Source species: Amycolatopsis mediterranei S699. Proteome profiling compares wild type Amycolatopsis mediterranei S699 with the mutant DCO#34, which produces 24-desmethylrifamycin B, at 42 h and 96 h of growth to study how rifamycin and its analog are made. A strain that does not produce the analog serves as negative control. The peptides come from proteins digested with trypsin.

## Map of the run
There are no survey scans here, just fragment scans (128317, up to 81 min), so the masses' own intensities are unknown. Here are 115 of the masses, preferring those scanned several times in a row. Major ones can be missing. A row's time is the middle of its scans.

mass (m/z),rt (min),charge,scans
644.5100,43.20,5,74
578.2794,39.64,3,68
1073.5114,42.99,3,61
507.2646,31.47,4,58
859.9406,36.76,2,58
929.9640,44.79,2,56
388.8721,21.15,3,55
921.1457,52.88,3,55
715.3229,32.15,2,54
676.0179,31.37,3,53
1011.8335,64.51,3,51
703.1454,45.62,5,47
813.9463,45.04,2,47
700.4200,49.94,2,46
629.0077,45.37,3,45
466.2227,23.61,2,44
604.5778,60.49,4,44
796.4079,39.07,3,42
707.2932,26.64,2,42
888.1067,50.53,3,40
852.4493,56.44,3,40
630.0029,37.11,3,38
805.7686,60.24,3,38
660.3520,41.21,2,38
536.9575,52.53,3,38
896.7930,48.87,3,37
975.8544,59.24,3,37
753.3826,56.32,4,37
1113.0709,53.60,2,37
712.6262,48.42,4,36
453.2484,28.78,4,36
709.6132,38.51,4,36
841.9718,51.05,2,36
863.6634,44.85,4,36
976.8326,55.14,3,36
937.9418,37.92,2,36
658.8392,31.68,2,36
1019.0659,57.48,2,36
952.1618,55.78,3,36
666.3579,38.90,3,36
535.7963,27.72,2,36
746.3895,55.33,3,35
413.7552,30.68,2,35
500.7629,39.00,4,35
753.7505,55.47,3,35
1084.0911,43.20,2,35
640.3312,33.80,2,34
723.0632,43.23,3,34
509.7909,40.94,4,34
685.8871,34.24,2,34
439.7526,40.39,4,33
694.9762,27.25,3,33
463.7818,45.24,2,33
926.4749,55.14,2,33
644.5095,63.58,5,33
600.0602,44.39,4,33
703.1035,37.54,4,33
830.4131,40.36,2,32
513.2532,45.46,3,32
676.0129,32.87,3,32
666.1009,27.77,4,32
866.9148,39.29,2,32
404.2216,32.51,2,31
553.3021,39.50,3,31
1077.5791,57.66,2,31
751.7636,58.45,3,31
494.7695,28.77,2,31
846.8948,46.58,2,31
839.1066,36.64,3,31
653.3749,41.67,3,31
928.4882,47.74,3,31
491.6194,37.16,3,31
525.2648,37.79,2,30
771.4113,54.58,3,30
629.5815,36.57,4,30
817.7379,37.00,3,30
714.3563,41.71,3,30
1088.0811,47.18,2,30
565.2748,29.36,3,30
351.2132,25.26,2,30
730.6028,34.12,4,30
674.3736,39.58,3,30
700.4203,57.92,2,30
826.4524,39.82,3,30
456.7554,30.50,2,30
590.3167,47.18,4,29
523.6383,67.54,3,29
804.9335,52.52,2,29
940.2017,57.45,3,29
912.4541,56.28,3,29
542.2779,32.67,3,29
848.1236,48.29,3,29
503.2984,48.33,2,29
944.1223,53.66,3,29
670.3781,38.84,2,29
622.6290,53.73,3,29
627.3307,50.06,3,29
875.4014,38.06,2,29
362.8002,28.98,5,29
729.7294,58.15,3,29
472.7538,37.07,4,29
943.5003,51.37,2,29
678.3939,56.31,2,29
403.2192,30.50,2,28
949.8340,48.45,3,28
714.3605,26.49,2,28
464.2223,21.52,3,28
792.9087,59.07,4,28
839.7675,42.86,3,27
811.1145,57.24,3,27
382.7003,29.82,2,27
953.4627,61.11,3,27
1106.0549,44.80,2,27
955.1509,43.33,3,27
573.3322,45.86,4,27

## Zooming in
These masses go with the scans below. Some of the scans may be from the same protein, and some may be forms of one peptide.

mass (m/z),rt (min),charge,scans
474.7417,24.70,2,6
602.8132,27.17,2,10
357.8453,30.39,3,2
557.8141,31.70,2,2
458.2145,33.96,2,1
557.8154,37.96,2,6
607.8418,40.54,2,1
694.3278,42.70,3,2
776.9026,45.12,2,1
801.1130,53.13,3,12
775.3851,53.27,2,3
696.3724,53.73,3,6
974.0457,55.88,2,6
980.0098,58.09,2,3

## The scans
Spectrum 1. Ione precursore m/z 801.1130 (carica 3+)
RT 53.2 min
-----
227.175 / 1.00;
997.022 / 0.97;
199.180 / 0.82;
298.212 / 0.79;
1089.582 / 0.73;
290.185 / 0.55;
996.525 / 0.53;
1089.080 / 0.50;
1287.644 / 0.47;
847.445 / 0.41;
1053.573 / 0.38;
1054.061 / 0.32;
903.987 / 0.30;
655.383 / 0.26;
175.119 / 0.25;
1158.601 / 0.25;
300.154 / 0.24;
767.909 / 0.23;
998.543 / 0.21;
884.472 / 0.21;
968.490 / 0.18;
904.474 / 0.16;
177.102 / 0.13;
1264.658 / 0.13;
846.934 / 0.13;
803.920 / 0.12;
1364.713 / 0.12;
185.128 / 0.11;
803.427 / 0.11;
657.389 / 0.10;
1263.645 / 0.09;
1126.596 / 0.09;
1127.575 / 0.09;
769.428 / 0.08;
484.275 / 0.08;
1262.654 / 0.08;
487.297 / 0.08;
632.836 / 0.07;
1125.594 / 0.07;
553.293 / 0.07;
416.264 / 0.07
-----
What each peak is:
  175.119 y1+ +R
  416.264 y4+ +AAV
  487.297 y5+ +A
  655.383 y7+ +PA
  769.428 y8+ +N
  1125.594 y11+ +ELN
  1262.654 y12+ +H
  227.175 b2+ +LL
  298.212 b3+ +A
  199.180 a2+
  300.154 internal LGE
  1126.596 y11+ isotope
First choice: LLALGELSAGLTHELNNPAAAAVR, 0.90
Source protein: histidine kinase (RAM_07475, A0A9R0NSU0)

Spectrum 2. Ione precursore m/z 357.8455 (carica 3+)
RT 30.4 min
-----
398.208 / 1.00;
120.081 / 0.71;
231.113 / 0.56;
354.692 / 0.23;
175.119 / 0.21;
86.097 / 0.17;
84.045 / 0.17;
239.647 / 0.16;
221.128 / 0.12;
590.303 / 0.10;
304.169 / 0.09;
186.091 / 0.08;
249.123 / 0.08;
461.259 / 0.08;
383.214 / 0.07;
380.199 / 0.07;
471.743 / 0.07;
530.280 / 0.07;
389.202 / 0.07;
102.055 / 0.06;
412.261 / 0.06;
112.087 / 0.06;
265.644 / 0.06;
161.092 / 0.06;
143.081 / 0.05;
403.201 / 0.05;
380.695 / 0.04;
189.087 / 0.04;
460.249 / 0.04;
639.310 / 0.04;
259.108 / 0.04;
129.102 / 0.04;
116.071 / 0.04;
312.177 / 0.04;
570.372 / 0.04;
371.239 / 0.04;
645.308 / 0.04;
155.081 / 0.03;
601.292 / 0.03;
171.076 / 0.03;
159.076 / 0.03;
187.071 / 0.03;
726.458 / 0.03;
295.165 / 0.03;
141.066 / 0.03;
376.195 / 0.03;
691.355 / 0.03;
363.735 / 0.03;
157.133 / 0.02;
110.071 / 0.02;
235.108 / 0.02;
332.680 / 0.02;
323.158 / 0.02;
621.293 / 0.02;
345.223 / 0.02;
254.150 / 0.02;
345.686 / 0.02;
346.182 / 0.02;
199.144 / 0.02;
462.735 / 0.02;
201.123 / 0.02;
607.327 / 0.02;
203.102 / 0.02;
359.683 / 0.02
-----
What each peak is:
  175.119 y1+ +R
  239.647 y3++ +FR
  607.327 y4+ +E
  304.169 y4++
  354.692 y5++ +T
  398.208 y6++ +S
  471.743 y7++ +F
  461.259 y3-NH3+
  590.303 y4-NH3+
  295.165 y4-H2O++
  691.355 y5-NH3+
  345.686 y5-H2O++
  346.182 y5-NH3++
  389.202 y6-H2O++
  462.735 y7-H2O++
  259.108 b2-H2O+
  102.055 a1+
  249.123 a2+
  161.092 internal ST-CO
  171.076 internal ST-H2O
  189.087 internal ST
  235.108 internal FS
  84.045 immonium E-H2O
  112.087 immonium R-NH3
  120.081 immonium F
First choice: EFSTEFRR, 0.99
Source protein: histidine kinase (RAM_07475, A0A9R0NSU0)

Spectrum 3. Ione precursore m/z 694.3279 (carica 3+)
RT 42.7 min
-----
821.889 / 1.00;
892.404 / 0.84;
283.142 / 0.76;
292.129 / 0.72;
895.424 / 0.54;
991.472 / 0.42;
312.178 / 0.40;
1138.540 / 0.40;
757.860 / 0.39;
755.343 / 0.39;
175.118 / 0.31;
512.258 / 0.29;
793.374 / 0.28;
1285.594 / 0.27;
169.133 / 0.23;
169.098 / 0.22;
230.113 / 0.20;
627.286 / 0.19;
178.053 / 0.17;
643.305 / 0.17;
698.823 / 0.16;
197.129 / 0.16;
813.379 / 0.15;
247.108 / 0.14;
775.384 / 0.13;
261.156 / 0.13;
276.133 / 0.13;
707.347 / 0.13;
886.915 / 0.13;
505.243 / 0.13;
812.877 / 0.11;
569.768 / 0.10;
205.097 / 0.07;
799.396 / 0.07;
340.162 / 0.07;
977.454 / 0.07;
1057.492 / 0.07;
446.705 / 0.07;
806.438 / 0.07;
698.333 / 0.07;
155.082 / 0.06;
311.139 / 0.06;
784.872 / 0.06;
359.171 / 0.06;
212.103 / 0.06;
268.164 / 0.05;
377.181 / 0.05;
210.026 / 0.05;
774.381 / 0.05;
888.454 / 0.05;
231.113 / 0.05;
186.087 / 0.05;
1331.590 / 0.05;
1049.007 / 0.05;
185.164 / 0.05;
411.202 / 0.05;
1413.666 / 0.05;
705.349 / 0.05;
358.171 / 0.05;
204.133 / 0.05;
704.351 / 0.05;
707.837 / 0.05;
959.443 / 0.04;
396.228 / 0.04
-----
What each peak is:
  175.118 y1+ +R
  312.178 y2+ +H
  512.258 y4+ +AE
  627.286 y5+ +D
  755.343 y6+ +Q
  892.404 y7+ +H
  446.705 y7++
  991.472 y8+ +V
  1138.540 y9+ +F
  569.768 y9++
  1285.594 y10+ +F
  643.305 y10++
  1413.666 y11+ +Q
  757.860 y12++ +T
  793.374 y13++ +A
  821.889 y14++ +G
  895.424 y15++ +F
  292.129 b3+ +GAY
  698.333 y11-H2O++
  698.823 y11-NH3++
  784.872 y13-NH3++
  812.877 y14-H2O++
  813.379 y14-NH3++
  886.915 y15-NH3++
  205.097 internal FG
  212.103 internal TQ-H2O
  230.113 internal TQ
  276.133 internal QF
  283.142 internal YF-CO
  311.139 internal YF
  358.171 internal GATQ
  359.171 internal TQF-H2O
  377.181 internal TQF
First choice: GAYFGATQFFVHQDAEHR, 0.99
Source protein: histidine kinase (RAM_07475, A0A9R0NSU0)

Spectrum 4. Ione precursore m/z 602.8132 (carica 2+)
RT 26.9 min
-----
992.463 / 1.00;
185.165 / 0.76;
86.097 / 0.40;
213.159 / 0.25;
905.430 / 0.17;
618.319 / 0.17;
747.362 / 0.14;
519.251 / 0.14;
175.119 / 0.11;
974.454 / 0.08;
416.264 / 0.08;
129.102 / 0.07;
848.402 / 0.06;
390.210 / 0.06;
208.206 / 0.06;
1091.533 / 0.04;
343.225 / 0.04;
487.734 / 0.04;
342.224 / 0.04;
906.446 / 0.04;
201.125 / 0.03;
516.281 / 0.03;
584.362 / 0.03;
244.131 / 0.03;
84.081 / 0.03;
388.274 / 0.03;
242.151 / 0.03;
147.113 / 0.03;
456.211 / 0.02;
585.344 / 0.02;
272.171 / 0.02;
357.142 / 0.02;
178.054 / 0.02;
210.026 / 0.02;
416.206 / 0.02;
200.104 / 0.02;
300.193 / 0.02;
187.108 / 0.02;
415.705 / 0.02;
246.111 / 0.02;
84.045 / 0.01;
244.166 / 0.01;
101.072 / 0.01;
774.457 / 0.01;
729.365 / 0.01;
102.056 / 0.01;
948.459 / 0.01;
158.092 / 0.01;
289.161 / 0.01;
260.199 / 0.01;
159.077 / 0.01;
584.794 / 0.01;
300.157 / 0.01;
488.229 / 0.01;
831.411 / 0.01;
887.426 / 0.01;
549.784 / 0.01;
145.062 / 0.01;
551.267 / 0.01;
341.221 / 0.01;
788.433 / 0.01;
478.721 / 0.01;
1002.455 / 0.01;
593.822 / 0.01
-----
What each peak is:
  175.119 y1+ +R
  289.161 y2+ +N
  390.210 y3+ +T
  519.251 y4+ +E
  618.319 y5+ +V
  747.362 y6+ +E
  848.402 y7+ +T
  905.430 y8+ +G
  992.463 y9+ +S
  1091.533 y10+ +V
  213.159 b2+ +LV
  300.193 b3+ +S
  158.092 y1-NH3+
  415.705 y7-H2O++
  887.426 y8-H2O+
  974.454 y9-H2O+
  487.734 y9-H2O++
  185.165 a2+
  145.062 internal SG
  159.077 internal GT
  187.108 internal VS
  244.131 internal VSG
  84.045 immonium E-H2O
  86.097 immonium L/I
  102.056 immonium E
  416.206 y7-H2O++ isotope
First choice: LVSGTEVETNR, 0.99
Source protein: histidine kinase (RAM_07475, A0A9R0NSU0)

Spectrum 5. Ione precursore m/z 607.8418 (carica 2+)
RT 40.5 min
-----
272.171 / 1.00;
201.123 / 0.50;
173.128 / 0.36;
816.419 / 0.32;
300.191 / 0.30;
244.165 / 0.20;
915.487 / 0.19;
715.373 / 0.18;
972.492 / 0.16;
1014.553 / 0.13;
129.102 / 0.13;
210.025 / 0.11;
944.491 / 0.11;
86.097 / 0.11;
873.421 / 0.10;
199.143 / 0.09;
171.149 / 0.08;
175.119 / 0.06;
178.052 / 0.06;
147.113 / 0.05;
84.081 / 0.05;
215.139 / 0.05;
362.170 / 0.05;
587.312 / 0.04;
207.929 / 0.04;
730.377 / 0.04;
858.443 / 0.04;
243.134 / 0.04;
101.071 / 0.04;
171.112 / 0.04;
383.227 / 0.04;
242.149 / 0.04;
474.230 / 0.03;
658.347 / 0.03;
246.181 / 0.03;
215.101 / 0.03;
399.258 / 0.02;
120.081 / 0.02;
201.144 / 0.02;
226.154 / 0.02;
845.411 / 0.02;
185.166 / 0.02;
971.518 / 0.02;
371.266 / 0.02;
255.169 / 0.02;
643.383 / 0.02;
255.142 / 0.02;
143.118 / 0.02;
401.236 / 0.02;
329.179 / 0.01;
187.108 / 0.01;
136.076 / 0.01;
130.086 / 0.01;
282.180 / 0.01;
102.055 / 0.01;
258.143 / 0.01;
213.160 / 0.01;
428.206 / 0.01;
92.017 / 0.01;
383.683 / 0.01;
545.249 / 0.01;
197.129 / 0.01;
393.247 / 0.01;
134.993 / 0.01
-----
What each peak is:
  175.119 y1+ +R
  272.171 y2+ +P
  474.230 y4+ +SD
  587.312 y5+ +I
  658.347 y6+ +A
  715.373 y7+ +G
  816.419 y8+ +T
  915.487 y9+ +V
  1014.553 y10+ +V
  201.123 b2+ +TV
  300.191 b3+ +V
  399.258 b4+ +V
  255.142 y2-NH3+
  282.180 b3-H2O+
  173.128 a2+
  371.266 a4+
  171.149 internal VV-CO
  199.143 internal VV
  242.149 internal GAI
  258.143 internal VTG
  329.179 internal VTGA
  86.097 immonium L/I
First choice: TVVVTGAISDPR, 0.99
Source protein: DNA ligase (ligA, A0A9R0U8J4)

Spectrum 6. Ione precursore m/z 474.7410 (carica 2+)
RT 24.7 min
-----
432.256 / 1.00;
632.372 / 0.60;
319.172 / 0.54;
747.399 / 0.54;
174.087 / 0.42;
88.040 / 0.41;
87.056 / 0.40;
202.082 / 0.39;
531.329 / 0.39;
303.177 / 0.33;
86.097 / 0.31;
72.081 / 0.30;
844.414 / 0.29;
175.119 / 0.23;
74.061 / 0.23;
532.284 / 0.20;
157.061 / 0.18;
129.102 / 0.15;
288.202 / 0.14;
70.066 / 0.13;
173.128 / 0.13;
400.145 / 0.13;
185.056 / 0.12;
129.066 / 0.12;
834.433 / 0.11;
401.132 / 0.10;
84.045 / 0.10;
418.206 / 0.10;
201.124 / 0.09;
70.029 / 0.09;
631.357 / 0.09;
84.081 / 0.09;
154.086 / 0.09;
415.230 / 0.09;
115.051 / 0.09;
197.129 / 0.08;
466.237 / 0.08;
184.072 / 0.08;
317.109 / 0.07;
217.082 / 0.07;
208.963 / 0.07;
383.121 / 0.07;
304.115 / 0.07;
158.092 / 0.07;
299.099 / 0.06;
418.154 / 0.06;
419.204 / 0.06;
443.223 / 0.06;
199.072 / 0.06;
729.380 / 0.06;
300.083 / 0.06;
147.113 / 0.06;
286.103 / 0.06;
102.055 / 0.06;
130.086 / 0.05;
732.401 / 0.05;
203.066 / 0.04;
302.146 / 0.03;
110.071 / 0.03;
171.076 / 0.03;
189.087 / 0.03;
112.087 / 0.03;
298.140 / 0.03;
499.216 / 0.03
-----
What each peak is:
  175.119 y1+ +R
  319.172 y3+ +GS
  432.256 y4+ +I
  531.329 y5+ +V
  632.372 y6+ +T
  747.399 y7+ +D
  834.433 y8+ +S
  202.082 b2+ +NS
  317.109 b3+ +D
  418.154 b4+ +T
  158.092 y1-NH3+
  302.146 y3-NH3+
  415.230 y4-NH3+
  184.072 b2-H2O+
  185.056 b2-NH3+
  299.099 b3-H2O+
  300.083 b3-NH3+
  400.145 b4-H2O+
  401.132 b4-NH3+
  499.216 b5-H2O+
  87.056 a1+
  174.087 a2+
  173.128 internal TV-CO
  189.087 internal DT-CO
  199.072 internal DT-H2O
  201.124 internal TV
  203.066 internal SD
  217.082 internal DT
  286.103 internal SDT-H2O
  304.115 internal SDT
  72.081 immonium V
  74.061 immonium T
  86.097 immonium L/I
  88.040 immonium D
  112.087 immonium R-NH3
First choice: NSDTVIGSR, 0.99
Source protein: histidine kinase (RAM_07475, A0A9R0NSU0)

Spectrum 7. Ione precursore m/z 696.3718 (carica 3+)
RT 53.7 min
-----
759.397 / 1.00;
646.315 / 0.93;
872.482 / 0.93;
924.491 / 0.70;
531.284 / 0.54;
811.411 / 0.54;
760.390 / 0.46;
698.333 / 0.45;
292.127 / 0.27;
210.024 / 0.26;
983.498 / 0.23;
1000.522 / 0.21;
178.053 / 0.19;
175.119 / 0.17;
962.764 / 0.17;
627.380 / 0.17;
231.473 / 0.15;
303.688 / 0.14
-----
What each peak is:
  175.119 y1+ +R
  531.284 y4+ +VQE
  646.315 y5+ +D
  759.397 y6+ +I
  872.482 y7+ +L
  1000.522 y8+ +Q
  698.333 b6+
  811.411 b7+ +L
  924.491 b8+ +L
  983.498 y8-NH3+
  292.127 internal YQ
First choice: KDIDPELLYQLIDVQER, 0.99
Source protein: histidine kinase (RAM_07475, A0A9R0NSU0)

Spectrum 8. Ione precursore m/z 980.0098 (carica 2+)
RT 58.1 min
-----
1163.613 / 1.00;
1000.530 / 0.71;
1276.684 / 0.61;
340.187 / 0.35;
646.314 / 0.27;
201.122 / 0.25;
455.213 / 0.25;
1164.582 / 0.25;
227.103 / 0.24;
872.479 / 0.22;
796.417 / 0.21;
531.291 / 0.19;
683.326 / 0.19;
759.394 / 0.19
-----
Relative to scan 7, this peptide measures about 128.09 Da lighter. Recurring here: that scan's y4+, y5+, y6+, y7+ and y8+. Moved by the same mass: scan 7's b7+ to 683.326 (b6+ here), b8+ to 796.417 (b7+ here).
What each peak is:
  531.291 y4+
  646.314 y5+ +D
  759.394 y6+ +I
  872.479 y7+ +L
  1000.530 y8+ +Q
  1163.613 y9+ +Y
  1276.684 y10+ +L
  683.326 b6+
  796.417 b7+ +L
  201.122 a2+
  227.103 internal PE
  340.187 internal PEL
  455.213 internal IDPE
First choice: DIDPELLYQLIDVQER, 0.90
Source protein: histidine kinase (RAM_07475, A0A9R0NSU0)

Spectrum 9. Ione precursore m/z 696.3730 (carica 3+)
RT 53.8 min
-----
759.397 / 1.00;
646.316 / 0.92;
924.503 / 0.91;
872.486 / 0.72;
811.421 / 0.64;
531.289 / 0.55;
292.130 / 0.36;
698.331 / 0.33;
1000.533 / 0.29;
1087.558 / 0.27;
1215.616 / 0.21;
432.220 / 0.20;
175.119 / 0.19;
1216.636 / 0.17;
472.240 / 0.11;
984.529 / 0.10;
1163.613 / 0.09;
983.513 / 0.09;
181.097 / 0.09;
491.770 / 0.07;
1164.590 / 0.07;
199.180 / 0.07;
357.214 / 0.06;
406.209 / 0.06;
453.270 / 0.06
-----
Same precursor as scan 7 and at about the same time. The peaks in common include that scan's b7+, b8+, y1+, y4+, y5+, y6+, y7+ and y8+.
What each peak is:
  175.119 y1+ +R
  432.220 y3+ +QE
  531.289 y4+ +V
  646.316 y5+ +D
  759.397 y6+ +I
  872.486 y7+ +L
  1000.533 y8+ +Q
  1163.613 y9+ +Y
  357.214 b3+ +KDI
  472.240 b4+ +D
  698.331 b6+ +PE
  811.421 b7+ +L
  406.209 b7++
  924.503 b8+ +L
  1087.558 b9+ +Y
  1215.616 b10+ +Q
  983.513 y8-NH3+
  491.770 y8-H2O++
  292.130 internal YQ
  453.270 internal PELL
First choice: KDIDPELLYQLIDVQER, 0.99
Source protein: histidine kinase (RAM_07475, A0A9R0NSU0)

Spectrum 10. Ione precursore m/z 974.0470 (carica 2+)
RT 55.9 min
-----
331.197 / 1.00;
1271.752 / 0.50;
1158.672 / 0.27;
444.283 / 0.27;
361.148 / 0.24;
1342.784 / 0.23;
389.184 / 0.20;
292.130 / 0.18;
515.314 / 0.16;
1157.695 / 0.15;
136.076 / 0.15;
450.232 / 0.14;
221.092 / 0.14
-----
What each peak is:
  331.197 y3+ +PSK
  444.283 y4+ +L
  515.314 y5+ +A
  1157.695 y11+
  221.092 b2+ +YG
  292.130 b3+ +A
  361.148 b4-H2O+
  136.076 immonium Y
First choice: YGASVQALSDLTLLALPSK, 0.90
Source protein: histidine kinase (RAM_07475, A0A9R0NSU0)

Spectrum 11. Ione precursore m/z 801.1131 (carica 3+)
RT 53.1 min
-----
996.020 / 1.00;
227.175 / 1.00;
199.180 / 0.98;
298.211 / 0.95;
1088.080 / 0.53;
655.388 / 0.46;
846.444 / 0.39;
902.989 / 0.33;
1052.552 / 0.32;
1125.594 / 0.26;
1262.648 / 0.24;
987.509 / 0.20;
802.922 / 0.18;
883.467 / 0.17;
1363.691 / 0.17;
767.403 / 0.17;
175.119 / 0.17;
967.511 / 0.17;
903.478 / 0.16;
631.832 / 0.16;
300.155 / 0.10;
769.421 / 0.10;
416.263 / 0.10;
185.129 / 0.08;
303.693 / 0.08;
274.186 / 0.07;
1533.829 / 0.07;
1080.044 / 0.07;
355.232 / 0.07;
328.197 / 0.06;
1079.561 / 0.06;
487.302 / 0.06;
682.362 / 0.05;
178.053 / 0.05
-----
Same precursor as scan 1 and at about the same time. Recurring here: scan 1's b3+, y1+, y4+, y5+, y7+, y8+, y11+ and y12+.
What each peak is:
  175.119 y1+ +R
  274.186 y2+ +V
  416.263 y4+ +AA
  487.302 y5+ +A
  655.388 y7+ +PA
  328.197 y7++
  769.421 y8+ +N
  883.467 y9+ +N
  1125.594 y11+ +EL
  1262.648 y12+ +H
  631.832 y12++
  1363.691 y13+ +T
  682.362 y13++
  1533.829 y15+ +GL
  767.403 y15++
  802.922 y16++ +A
  846.444 y17++ +S
  902.989 y18++ +L
  967.511 y19++ +E
  996.020 y20++ +G
  1052.552 y21++ +L
  1088.080 y22++ +A
  227.175 b2+ +LL
  298.211 b3+ +A
  987.509 y20-NH3++
  1079.561 y22-NH3++
  199.180 a2+
  185.129 internal LA
  300.155 internal LGE
  355.232 internal LALG
First choice: LLALGELSAGLTHELNNPAAAAVR, 0.99
Source protein: histidine kinase (RAM_07475, A0A9R0NSU0)

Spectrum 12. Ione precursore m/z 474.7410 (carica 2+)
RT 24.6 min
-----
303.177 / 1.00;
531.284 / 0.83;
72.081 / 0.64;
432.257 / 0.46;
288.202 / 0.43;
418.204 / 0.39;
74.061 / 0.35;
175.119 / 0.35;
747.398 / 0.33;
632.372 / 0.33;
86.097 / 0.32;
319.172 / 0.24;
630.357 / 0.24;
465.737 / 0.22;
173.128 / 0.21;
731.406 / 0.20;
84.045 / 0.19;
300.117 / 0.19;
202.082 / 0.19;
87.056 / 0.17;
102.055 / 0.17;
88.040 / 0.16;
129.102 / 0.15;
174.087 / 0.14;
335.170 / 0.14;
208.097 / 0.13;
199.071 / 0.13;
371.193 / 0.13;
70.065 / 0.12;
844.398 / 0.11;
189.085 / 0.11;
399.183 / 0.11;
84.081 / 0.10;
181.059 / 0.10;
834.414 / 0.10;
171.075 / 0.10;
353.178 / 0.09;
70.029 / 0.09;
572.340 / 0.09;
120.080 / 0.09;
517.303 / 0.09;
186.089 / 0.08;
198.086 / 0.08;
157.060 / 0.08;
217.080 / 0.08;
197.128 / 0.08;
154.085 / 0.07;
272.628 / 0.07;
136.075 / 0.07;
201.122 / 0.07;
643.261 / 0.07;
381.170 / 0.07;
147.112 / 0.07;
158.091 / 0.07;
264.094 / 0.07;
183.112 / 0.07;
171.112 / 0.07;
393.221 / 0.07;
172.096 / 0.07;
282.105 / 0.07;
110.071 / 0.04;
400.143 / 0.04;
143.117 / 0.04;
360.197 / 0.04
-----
Same precursor as scan 6 and at about the same time. Recurring here: scan 6's b2+, y1+, y3+, y4+, y6+ and y7+.
What each peak is:
  175.119 y1+ +R
  319.172 y3+ +GS
  432.257 y4+ +I
  632.372 y6+ +TV
  747.398 y7+ +D
  202.082 b2+ +NS
  158.091 y1-NH3+
  400.143 b4-H2O+
  87.056 a1+
  174.087 a2+
  465.737 parent-H2O++
  72.081 immonium V
  74.061 immonium T
  86.097 immonium L/I
  88.040 immonium D
First choice: NSDTVIGSR, 0.85; or ESTVIDQR selected as M+1, 0.05
Another sequence also explains some of the peaks.
Source protein: histidine kinase (RAM_07475, A0A9R0NSU0)

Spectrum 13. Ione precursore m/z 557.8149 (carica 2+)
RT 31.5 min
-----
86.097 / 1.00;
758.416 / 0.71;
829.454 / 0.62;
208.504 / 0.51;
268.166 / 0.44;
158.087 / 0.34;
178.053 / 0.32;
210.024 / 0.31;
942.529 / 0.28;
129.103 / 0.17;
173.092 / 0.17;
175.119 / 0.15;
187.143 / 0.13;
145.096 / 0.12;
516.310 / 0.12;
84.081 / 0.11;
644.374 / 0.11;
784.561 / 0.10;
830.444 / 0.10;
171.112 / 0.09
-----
What each peak is:
  175.119 y1+ +R
  516.310 y4+ +EVI
  644.374 y5+ +Q
  758.416 y6+ +N
  829.454 y7+ +A
  942.529 y8+ +L
  173.092 b2+ +AT
  268.166 b3-H2O+
  145.096 a2+
  86.097 immonium L/I
First choice: ATLANQEVIR, 0.99
Source protein: DNA ligase (ligA, A0A9R0U8J4)

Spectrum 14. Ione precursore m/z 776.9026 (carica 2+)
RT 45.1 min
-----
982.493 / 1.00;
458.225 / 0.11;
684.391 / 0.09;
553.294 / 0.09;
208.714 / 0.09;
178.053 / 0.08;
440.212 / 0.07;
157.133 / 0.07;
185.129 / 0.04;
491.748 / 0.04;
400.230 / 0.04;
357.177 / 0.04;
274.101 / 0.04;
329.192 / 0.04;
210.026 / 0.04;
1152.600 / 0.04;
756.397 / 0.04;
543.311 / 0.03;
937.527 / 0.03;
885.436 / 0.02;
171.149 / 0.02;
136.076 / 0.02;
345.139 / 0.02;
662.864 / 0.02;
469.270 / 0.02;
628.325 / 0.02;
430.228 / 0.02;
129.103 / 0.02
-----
What each peak is:
  329.192 y3+ +PGR
  400.230 y4+ +A
  756.397 y7+ +QVE
  885.436 y8+ +E
  982.493 y9+ +P
  491.748 y9++
  1152.600 y11+ +GI
  185.129 b2+ +AL
  458.225 b5+ +TDG
  440.212 b5-H2O+
  553.294 b6-H2O+
  157.133 a2+
  430.228 a5+
  274.101 internal TDG
  357.177 internal EQV
First choice: ALTDGIPEQVEAPGR, 0.99
Source protein: DNA ligase (ligA, A0A9R0U8J4)

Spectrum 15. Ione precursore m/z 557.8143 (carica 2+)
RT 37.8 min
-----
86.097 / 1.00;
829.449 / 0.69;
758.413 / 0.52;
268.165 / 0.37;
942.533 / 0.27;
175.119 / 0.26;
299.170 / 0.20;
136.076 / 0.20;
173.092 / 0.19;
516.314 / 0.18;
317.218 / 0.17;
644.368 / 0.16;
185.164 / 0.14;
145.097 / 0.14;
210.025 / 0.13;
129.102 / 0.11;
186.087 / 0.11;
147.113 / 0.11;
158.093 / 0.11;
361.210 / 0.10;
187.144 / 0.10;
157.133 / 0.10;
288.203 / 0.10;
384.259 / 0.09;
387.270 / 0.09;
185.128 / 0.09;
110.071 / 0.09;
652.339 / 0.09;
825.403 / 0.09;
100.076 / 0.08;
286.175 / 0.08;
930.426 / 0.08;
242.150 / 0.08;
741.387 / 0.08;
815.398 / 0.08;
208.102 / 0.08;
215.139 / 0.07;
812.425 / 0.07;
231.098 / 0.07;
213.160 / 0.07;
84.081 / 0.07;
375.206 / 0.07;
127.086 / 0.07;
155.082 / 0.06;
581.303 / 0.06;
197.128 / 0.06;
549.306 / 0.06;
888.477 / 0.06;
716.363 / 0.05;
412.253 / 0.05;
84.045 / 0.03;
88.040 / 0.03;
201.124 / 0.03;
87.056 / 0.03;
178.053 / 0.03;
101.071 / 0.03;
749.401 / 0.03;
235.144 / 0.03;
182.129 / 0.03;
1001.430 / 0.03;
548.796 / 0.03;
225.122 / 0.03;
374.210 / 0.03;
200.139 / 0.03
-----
Same precursor as scan 13, but 6 min later. Shared peaks include that scan's b2+, y1+, y4+, y5+, y6+, y7+ and y8+.
What each peak is:
  175.119 y1+ +R
  288.203 y2+ +I
  387.270 y3+ +V
  516.314 y4+ +E
  644.368 y5+ +Q
  758.413 y6+ +N
  829.449 y7+ +A
  942.533 y8+ +L
  173.092 b2+ +AT
  286.175 b3+ +L
  158.093 y1-NH3+
  741.387 y6-NH3+
  812.425 y7-NH3+
  155.082 b2-H2O+
  268.165 b3-H2O+
  581.303 b6-H2O+
  145.097 a2+
  157.133 internal LA-CO
  185.128 internal LA
  185.164 internal VI-CO
  186.087 internal AN
  187.144 internal TL-CO
  197.128 internal TL-H2O
  213.160 internal VI
  215.139 internal TL
  299.170 internal LAN
  84.045 immonium E-H2O
  86.097 immonium L/I
  87.056 immonium N
  101.071 immonium Q
First choice: ATLANQEVIR, 0.99
Source protein: DNA ligase (ligA, A0A9R0U8J4)

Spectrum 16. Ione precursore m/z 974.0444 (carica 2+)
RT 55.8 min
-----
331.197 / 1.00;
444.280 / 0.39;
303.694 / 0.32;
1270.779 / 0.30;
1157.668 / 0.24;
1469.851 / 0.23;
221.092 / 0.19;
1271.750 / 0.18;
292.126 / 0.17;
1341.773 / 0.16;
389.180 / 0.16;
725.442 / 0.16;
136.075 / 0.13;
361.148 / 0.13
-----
The same precursor as scan 10 and at about the same time. Recurring here: that scan's b2+, b3+, y3+ and y4+.
What each peak is:
  331.197 y3+ +PSK
  444.280 y4+ +L
  1157.668 y11+
  1270.779 y12+ +L
  1341.773 y13+ +A
  1469.851 y14+ +Q
  221.092 b2+ +YG
  292.126 b3+ +A
  361.148 b4-H2O+
  136.075 immonium Y
First choice: YGASVQALSDLTLLALPSK, 0.90
Source protein: histidine kinase (RAM_07475, A0A9R0NSU0)

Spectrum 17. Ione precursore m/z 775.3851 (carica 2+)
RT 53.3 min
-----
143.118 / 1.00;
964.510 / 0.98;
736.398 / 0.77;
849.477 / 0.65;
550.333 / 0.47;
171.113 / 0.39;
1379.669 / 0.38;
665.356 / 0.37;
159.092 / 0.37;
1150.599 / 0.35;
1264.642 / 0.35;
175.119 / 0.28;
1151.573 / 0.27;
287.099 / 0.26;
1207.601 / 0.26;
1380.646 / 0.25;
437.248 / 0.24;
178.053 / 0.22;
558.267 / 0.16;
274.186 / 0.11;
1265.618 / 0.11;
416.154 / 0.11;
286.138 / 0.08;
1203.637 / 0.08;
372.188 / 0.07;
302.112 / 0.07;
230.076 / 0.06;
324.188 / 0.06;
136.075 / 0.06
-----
What each peak is:
  175.119 y1+ +R
  274.186 y2+ +V
  437.248 y3+ +Y
  550.333 y4+ +I
  665.356 y5+ +D
  736.398 y6+ +A
  849.477 y7+ +L
  964.510 y8+ +D
  1150.599 y9+ +W
  1207.601 y10+ +G
  1264.642 y11+ +G
  1379.669 y12+ +D
  171.113 b2+ +GI
  286.138 b3+ +D
  143.118 a2+
  230.076 internal DGG
  302.112 internal WD
  416.154 internal DGGW
  136.075 immonium Y
  159.092 immonium W
First choice: GIDGGWDLADIYVR, 0.99
Source protein: histidine kinase (RAM_07475, A0A9R0NSU0)

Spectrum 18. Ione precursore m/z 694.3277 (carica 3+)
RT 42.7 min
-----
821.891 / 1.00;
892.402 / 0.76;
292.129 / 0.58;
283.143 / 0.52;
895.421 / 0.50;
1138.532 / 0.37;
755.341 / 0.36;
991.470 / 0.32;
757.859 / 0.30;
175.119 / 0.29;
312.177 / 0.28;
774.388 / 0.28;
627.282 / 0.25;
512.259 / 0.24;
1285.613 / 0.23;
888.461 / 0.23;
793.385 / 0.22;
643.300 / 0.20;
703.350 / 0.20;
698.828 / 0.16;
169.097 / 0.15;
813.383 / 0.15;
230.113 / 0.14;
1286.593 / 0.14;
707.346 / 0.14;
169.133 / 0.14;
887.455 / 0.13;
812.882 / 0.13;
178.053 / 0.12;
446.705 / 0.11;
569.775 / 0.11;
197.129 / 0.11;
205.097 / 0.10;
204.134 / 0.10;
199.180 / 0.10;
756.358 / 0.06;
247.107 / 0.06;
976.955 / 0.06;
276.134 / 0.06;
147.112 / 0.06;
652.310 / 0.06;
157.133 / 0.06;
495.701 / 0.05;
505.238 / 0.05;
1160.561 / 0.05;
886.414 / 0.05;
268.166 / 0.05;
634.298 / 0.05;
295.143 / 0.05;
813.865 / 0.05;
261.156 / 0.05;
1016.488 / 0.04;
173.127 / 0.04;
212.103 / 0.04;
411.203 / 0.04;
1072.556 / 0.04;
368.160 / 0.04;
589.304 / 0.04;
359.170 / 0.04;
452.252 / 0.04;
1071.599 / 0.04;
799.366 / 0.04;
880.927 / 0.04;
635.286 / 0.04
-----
Same precursor as scan 3 and at about the same time. The peaks in common include that scan's y9+, y9++, y10+, y10++, y12++, y13++, y14++ and y15++.
What each peak is:
  175.119 y1+ +R
  312.177 y2+ +H
  512.259 y4+ +AE
  627.282 y5+ +D
  755.341 y6+ +Q
  892.402 y7+ +H
  446.705 y7++
  991.470 y8+ +V
  1138.532 y9+ +F
  569.775 y9++
  1285.613 y10+ +F
  643.300 y10++
  707.346 y11++ +Q
  757.859 y12++ +T
  793.385 y13++ +A
  821.891 y14++ +G
  895.421 y15++ +F
  976.955 y16++ +Y
  292.129 b3+ +GAY
  634.298 y10-H2O++
  698.828 y11-NH3++
  812.882 y14-H2O++
  813.383 y14-NH3++
  886.414 y15-H2O++
  205.097 internal FG
  212.103 internal TQ-H2O
  230.113 internal TQ
  276.134 internal QF
  295.143 internal FF
  368.160 internal YFG
First choice: GAYFGATQFFVHQDAEHR, 0.99
Source protein: histidine kinase (RAM_07475, A0A9R0NSU0)

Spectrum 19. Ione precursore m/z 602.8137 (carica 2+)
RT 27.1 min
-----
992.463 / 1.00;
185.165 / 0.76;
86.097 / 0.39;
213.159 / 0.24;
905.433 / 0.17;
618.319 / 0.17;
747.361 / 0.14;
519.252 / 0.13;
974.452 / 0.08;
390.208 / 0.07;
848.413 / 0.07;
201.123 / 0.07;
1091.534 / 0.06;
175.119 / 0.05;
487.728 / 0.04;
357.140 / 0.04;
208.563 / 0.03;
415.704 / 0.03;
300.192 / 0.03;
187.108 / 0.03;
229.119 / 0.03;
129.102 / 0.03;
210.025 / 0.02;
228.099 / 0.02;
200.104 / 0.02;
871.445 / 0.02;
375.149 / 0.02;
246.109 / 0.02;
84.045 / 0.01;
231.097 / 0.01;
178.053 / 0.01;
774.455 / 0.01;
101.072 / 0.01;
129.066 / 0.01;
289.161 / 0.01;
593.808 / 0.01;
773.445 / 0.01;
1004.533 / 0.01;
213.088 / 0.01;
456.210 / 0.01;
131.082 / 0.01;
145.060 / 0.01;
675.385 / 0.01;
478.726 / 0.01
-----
Same precursor as scan 4 and at about the same time. The peaks in common include that scan's y3+, y4+, y5+, y6+, y7+, y8+, y9+ and y10+.
What each peak is:
  175.119 y1+ +R
  289.161 y2+ +N
  390.208 y3+ +T
  519.252 y4+ +E
  618.319 y5+ +V
  747.361 y6+ +E
  848.413 y7+ +T
  905.433 y8+ +G
  992.463 y9+ +S
  1091.534 y10+ +V
  213.159 b2+ +LV
  300.192 b3+ +S
  415.704 y7-H2O++
  974.452 y9-H2O+
  487.728 y9-H2O++
  185.165 a2+
  593.808 parent-H2O++
  145.060 internal SG
  187.108 internal VS
  201.123 internal EV-CO
  213.088 internal TE-H2O
  228.099 internal SGT-H2O
  229.119 internal EV
  231.097 internal TE
  246.109 internal SGT
  375.149 internal SGTE
  84.045 immonium E-H2O
  86.097 immonium L/I
First choice: LVSGTEVETNR, 0.99
Source protein: histidine kinase (RAM_07475, A0A9R0NSU0)

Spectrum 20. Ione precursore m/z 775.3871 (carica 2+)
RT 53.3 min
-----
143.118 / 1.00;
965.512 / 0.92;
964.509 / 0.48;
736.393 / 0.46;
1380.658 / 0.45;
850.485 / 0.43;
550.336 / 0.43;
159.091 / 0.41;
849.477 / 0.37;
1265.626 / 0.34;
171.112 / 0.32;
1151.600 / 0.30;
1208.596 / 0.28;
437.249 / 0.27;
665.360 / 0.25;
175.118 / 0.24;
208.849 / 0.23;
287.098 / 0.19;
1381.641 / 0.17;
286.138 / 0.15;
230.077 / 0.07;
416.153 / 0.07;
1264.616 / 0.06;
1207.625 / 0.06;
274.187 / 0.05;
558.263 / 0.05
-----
The same precursor as scan 17 and at about the same time. Shared peaks include scan 17's y2+, y3+, y4+, y5+, y6+, y7+, y8+ and y11+.
What each peak is:
  175.118 y1+ +R
  274.187 y2+ +V
  437.249 y3+ +Y
  550.336 y4+ +I
  665.360 y5+ +D
  736.393 y6+ +A
  849.477 y7+ +L
  964.509 y8+ +D
  1264.616 y11+ +GGW
  171.112 b2+ +GI
  286.138 b3+ +D
  143.118 a2+
  230.077 internal DGG
  416.153 internal DGGW
  159.091 immonium W
First choice: GIDGGWDLADIYVR, 0.99
Source protein: histidine kinase (RAM_07475, A0A9R0NSU0)

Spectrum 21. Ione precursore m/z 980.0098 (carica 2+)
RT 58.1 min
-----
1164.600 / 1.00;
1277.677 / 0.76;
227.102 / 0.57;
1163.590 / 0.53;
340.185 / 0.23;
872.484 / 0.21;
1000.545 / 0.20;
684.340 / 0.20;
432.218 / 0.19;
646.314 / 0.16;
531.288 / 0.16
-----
Same precursor as scan 8 and at about the same time. Shared peaks include that scan's y4+, y5+, y7+, y8+ and y9+.
What each peak is:
  432.218 y3+ +QER
  531.288 y4+ +V
  646.314 y5+ +D
  872.484 y7+ +LI
  1000.545 y8+ +Q
  1163.590 y9+ +Y
  340.185 internal PEL
First choice: DIDPELLYQLIDVQER, 0.90
Source protein: histidine kinase (RAM_07475, A0A9R0NSU0)

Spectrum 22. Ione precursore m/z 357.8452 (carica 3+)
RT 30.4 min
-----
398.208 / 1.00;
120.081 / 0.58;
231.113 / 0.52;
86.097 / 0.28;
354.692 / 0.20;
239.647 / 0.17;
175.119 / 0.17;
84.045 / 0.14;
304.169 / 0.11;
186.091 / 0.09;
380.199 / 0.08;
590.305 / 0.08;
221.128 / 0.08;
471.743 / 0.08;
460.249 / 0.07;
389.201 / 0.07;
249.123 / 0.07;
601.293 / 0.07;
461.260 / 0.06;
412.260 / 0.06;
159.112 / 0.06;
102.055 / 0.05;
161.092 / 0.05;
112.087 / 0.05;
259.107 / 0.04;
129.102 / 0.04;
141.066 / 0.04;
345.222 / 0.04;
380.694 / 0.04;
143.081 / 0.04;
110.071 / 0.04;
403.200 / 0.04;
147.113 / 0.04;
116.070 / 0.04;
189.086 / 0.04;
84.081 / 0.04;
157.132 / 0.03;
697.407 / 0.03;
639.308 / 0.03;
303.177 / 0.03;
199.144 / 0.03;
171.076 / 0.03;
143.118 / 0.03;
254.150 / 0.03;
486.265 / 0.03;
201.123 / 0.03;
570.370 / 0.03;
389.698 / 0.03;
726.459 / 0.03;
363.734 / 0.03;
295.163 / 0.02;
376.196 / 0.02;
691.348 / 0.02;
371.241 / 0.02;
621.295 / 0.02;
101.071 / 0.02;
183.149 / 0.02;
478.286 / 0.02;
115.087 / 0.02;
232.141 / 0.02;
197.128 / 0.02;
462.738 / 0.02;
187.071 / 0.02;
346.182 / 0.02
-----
The same precursor as scan 2 and at about the same time. Recurring here: that scan's y1+, y3++, y4++, y5++, y6++ and y7++.
What each peak is:
  175.119 y1+ +R
  478.286 y3+ +FR
  239.647 y3++
  304.169 y4++ +E
  354.692 y5++ +T
  398.208 y6++ +S
  471.743 y7++ +F
  461.260 y3-NH3+
  590.305 y4-NH3+
  295.163 y4-H2O++
  691.348 y5-NH3+
  346.182 y5-NH3++
  389.201 y6-H2O++
  389.698 y6-NH3++
  462.738 y7-H2O++
  259.107 b2-H2O+
  102.055 a1+
  249.123 a2+
  161.092 internal ST-CO
  171.076 internal ST-H2O
  189.086 internal ST
  84.045 immonium E-H2O
  112.087 immonium R-NH3
  120.081 immonium F
First choice: EFSTEFRR, 0.99
Source protein: histidine kinase (RAM_07475, A0A9R0NSU0)

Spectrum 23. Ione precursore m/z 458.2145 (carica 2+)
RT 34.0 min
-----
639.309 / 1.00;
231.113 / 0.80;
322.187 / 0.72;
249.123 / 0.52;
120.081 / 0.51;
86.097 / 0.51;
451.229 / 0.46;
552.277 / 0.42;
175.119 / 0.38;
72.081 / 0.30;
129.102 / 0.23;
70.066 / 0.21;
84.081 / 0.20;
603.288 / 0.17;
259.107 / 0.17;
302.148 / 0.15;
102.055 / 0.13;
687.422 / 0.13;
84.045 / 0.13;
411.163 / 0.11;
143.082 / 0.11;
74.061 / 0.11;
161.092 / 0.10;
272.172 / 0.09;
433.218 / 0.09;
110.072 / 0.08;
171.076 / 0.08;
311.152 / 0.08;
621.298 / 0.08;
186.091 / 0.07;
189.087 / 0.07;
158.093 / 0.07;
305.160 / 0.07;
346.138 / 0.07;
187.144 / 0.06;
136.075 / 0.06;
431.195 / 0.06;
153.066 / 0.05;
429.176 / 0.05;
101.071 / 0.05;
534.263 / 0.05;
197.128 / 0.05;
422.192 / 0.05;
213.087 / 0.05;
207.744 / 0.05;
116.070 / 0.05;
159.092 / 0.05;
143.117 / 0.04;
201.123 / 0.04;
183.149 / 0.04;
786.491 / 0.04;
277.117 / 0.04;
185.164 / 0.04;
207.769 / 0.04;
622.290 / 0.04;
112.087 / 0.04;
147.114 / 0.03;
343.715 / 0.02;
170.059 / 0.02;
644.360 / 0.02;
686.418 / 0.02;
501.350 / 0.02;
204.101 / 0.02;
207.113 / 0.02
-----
What each peak is:
  175.119 y1+ +R
  322.187 y2+ +F
  451.229 y3+ +E
  552.277 y4+ +T
  639.309 y5+ +S
  277.117 b2+ +EF
  158.093 y1-NH3+
  305.160 y2-NH3+
  433.218 y3-H2O+
  534.263 y4-H2O+
  621.298 y5-H2O+
  311.152 y5-H2O++
  259.107 b2-H2O+
  346.138 b3-H2O+
  102.055 a1+
  249.123 a2+
  161.092 internal ST-CO
  171.076 internal ST-H2O
  189.087 internal ST
  74.061 immonium T
  84.045 immonium E-H2O
  112.087 immonium R-NH3
  120.081 immonium F
First choice: EFSTEFR, 0.99
Source protein: histidine kinase (RAM_07475, A0A9R0NSU0)

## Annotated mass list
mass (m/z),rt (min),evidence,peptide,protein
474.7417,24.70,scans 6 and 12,NSDTVIGSR,histidine kinase (A0A9R0NSU0)
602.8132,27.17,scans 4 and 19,LVSGTEVETNR,histidine kinase (A0A9R0NSU0)
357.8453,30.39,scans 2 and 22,EFSTEFRR,histidine kinase (A0A9R0NSU0)
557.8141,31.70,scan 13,ATLANQEVIR,ligA
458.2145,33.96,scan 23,EFSTEFR,histidine kinase (A0A9R0NSU0)
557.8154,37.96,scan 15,ATLANQEVIR,ligA
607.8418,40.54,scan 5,TVVVTGAISDPR,ligA
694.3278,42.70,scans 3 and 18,GAYFGATQFFVHQDAEHR,histidine kinase (A0A9R0NSU0)
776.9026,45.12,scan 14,ALTDGIPEQVEAPGR,ligA
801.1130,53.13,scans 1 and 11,LLALGELSAGLTHELNNPAAAAVR,histidine kinase (A0A9R0NSU0)
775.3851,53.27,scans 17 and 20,GIDGGWDLADIYVR,histidine kinase (A0A9R0NSU0)
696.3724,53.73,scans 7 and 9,KDIDPELLYQLIDVQER,histidine kinase (A0A9R0NSU0)
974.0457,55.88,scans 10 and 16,YGASVQALSDLTLLALPSK,histidine kinase (A0A9R0NSU0)
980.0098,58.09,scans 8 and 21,DIDPELLYQLIDVQER,histidine kinase (A0A9R0NSU0)

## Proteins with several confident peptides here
- Scans 1, 2, 3, 4, 6, 7, 8, 9, 10, 11, 12, 16, 17, 18, 19, 20, 21, 22 and 23: 10 peptides of histidine kinase (RAM_07475, A0A9R0NSU0). These scans cover residues 64-74, 79-123, 141-149, 152-175, 197-213 and 244-257 of its 473 residues.
- Scans 5, 13, 14 and 15: 3 peptides of DNA ligase (ligA, A0A9R0U8J4). These scans cover residues 141-155, 336-345 and 583-594 of its 663 residues.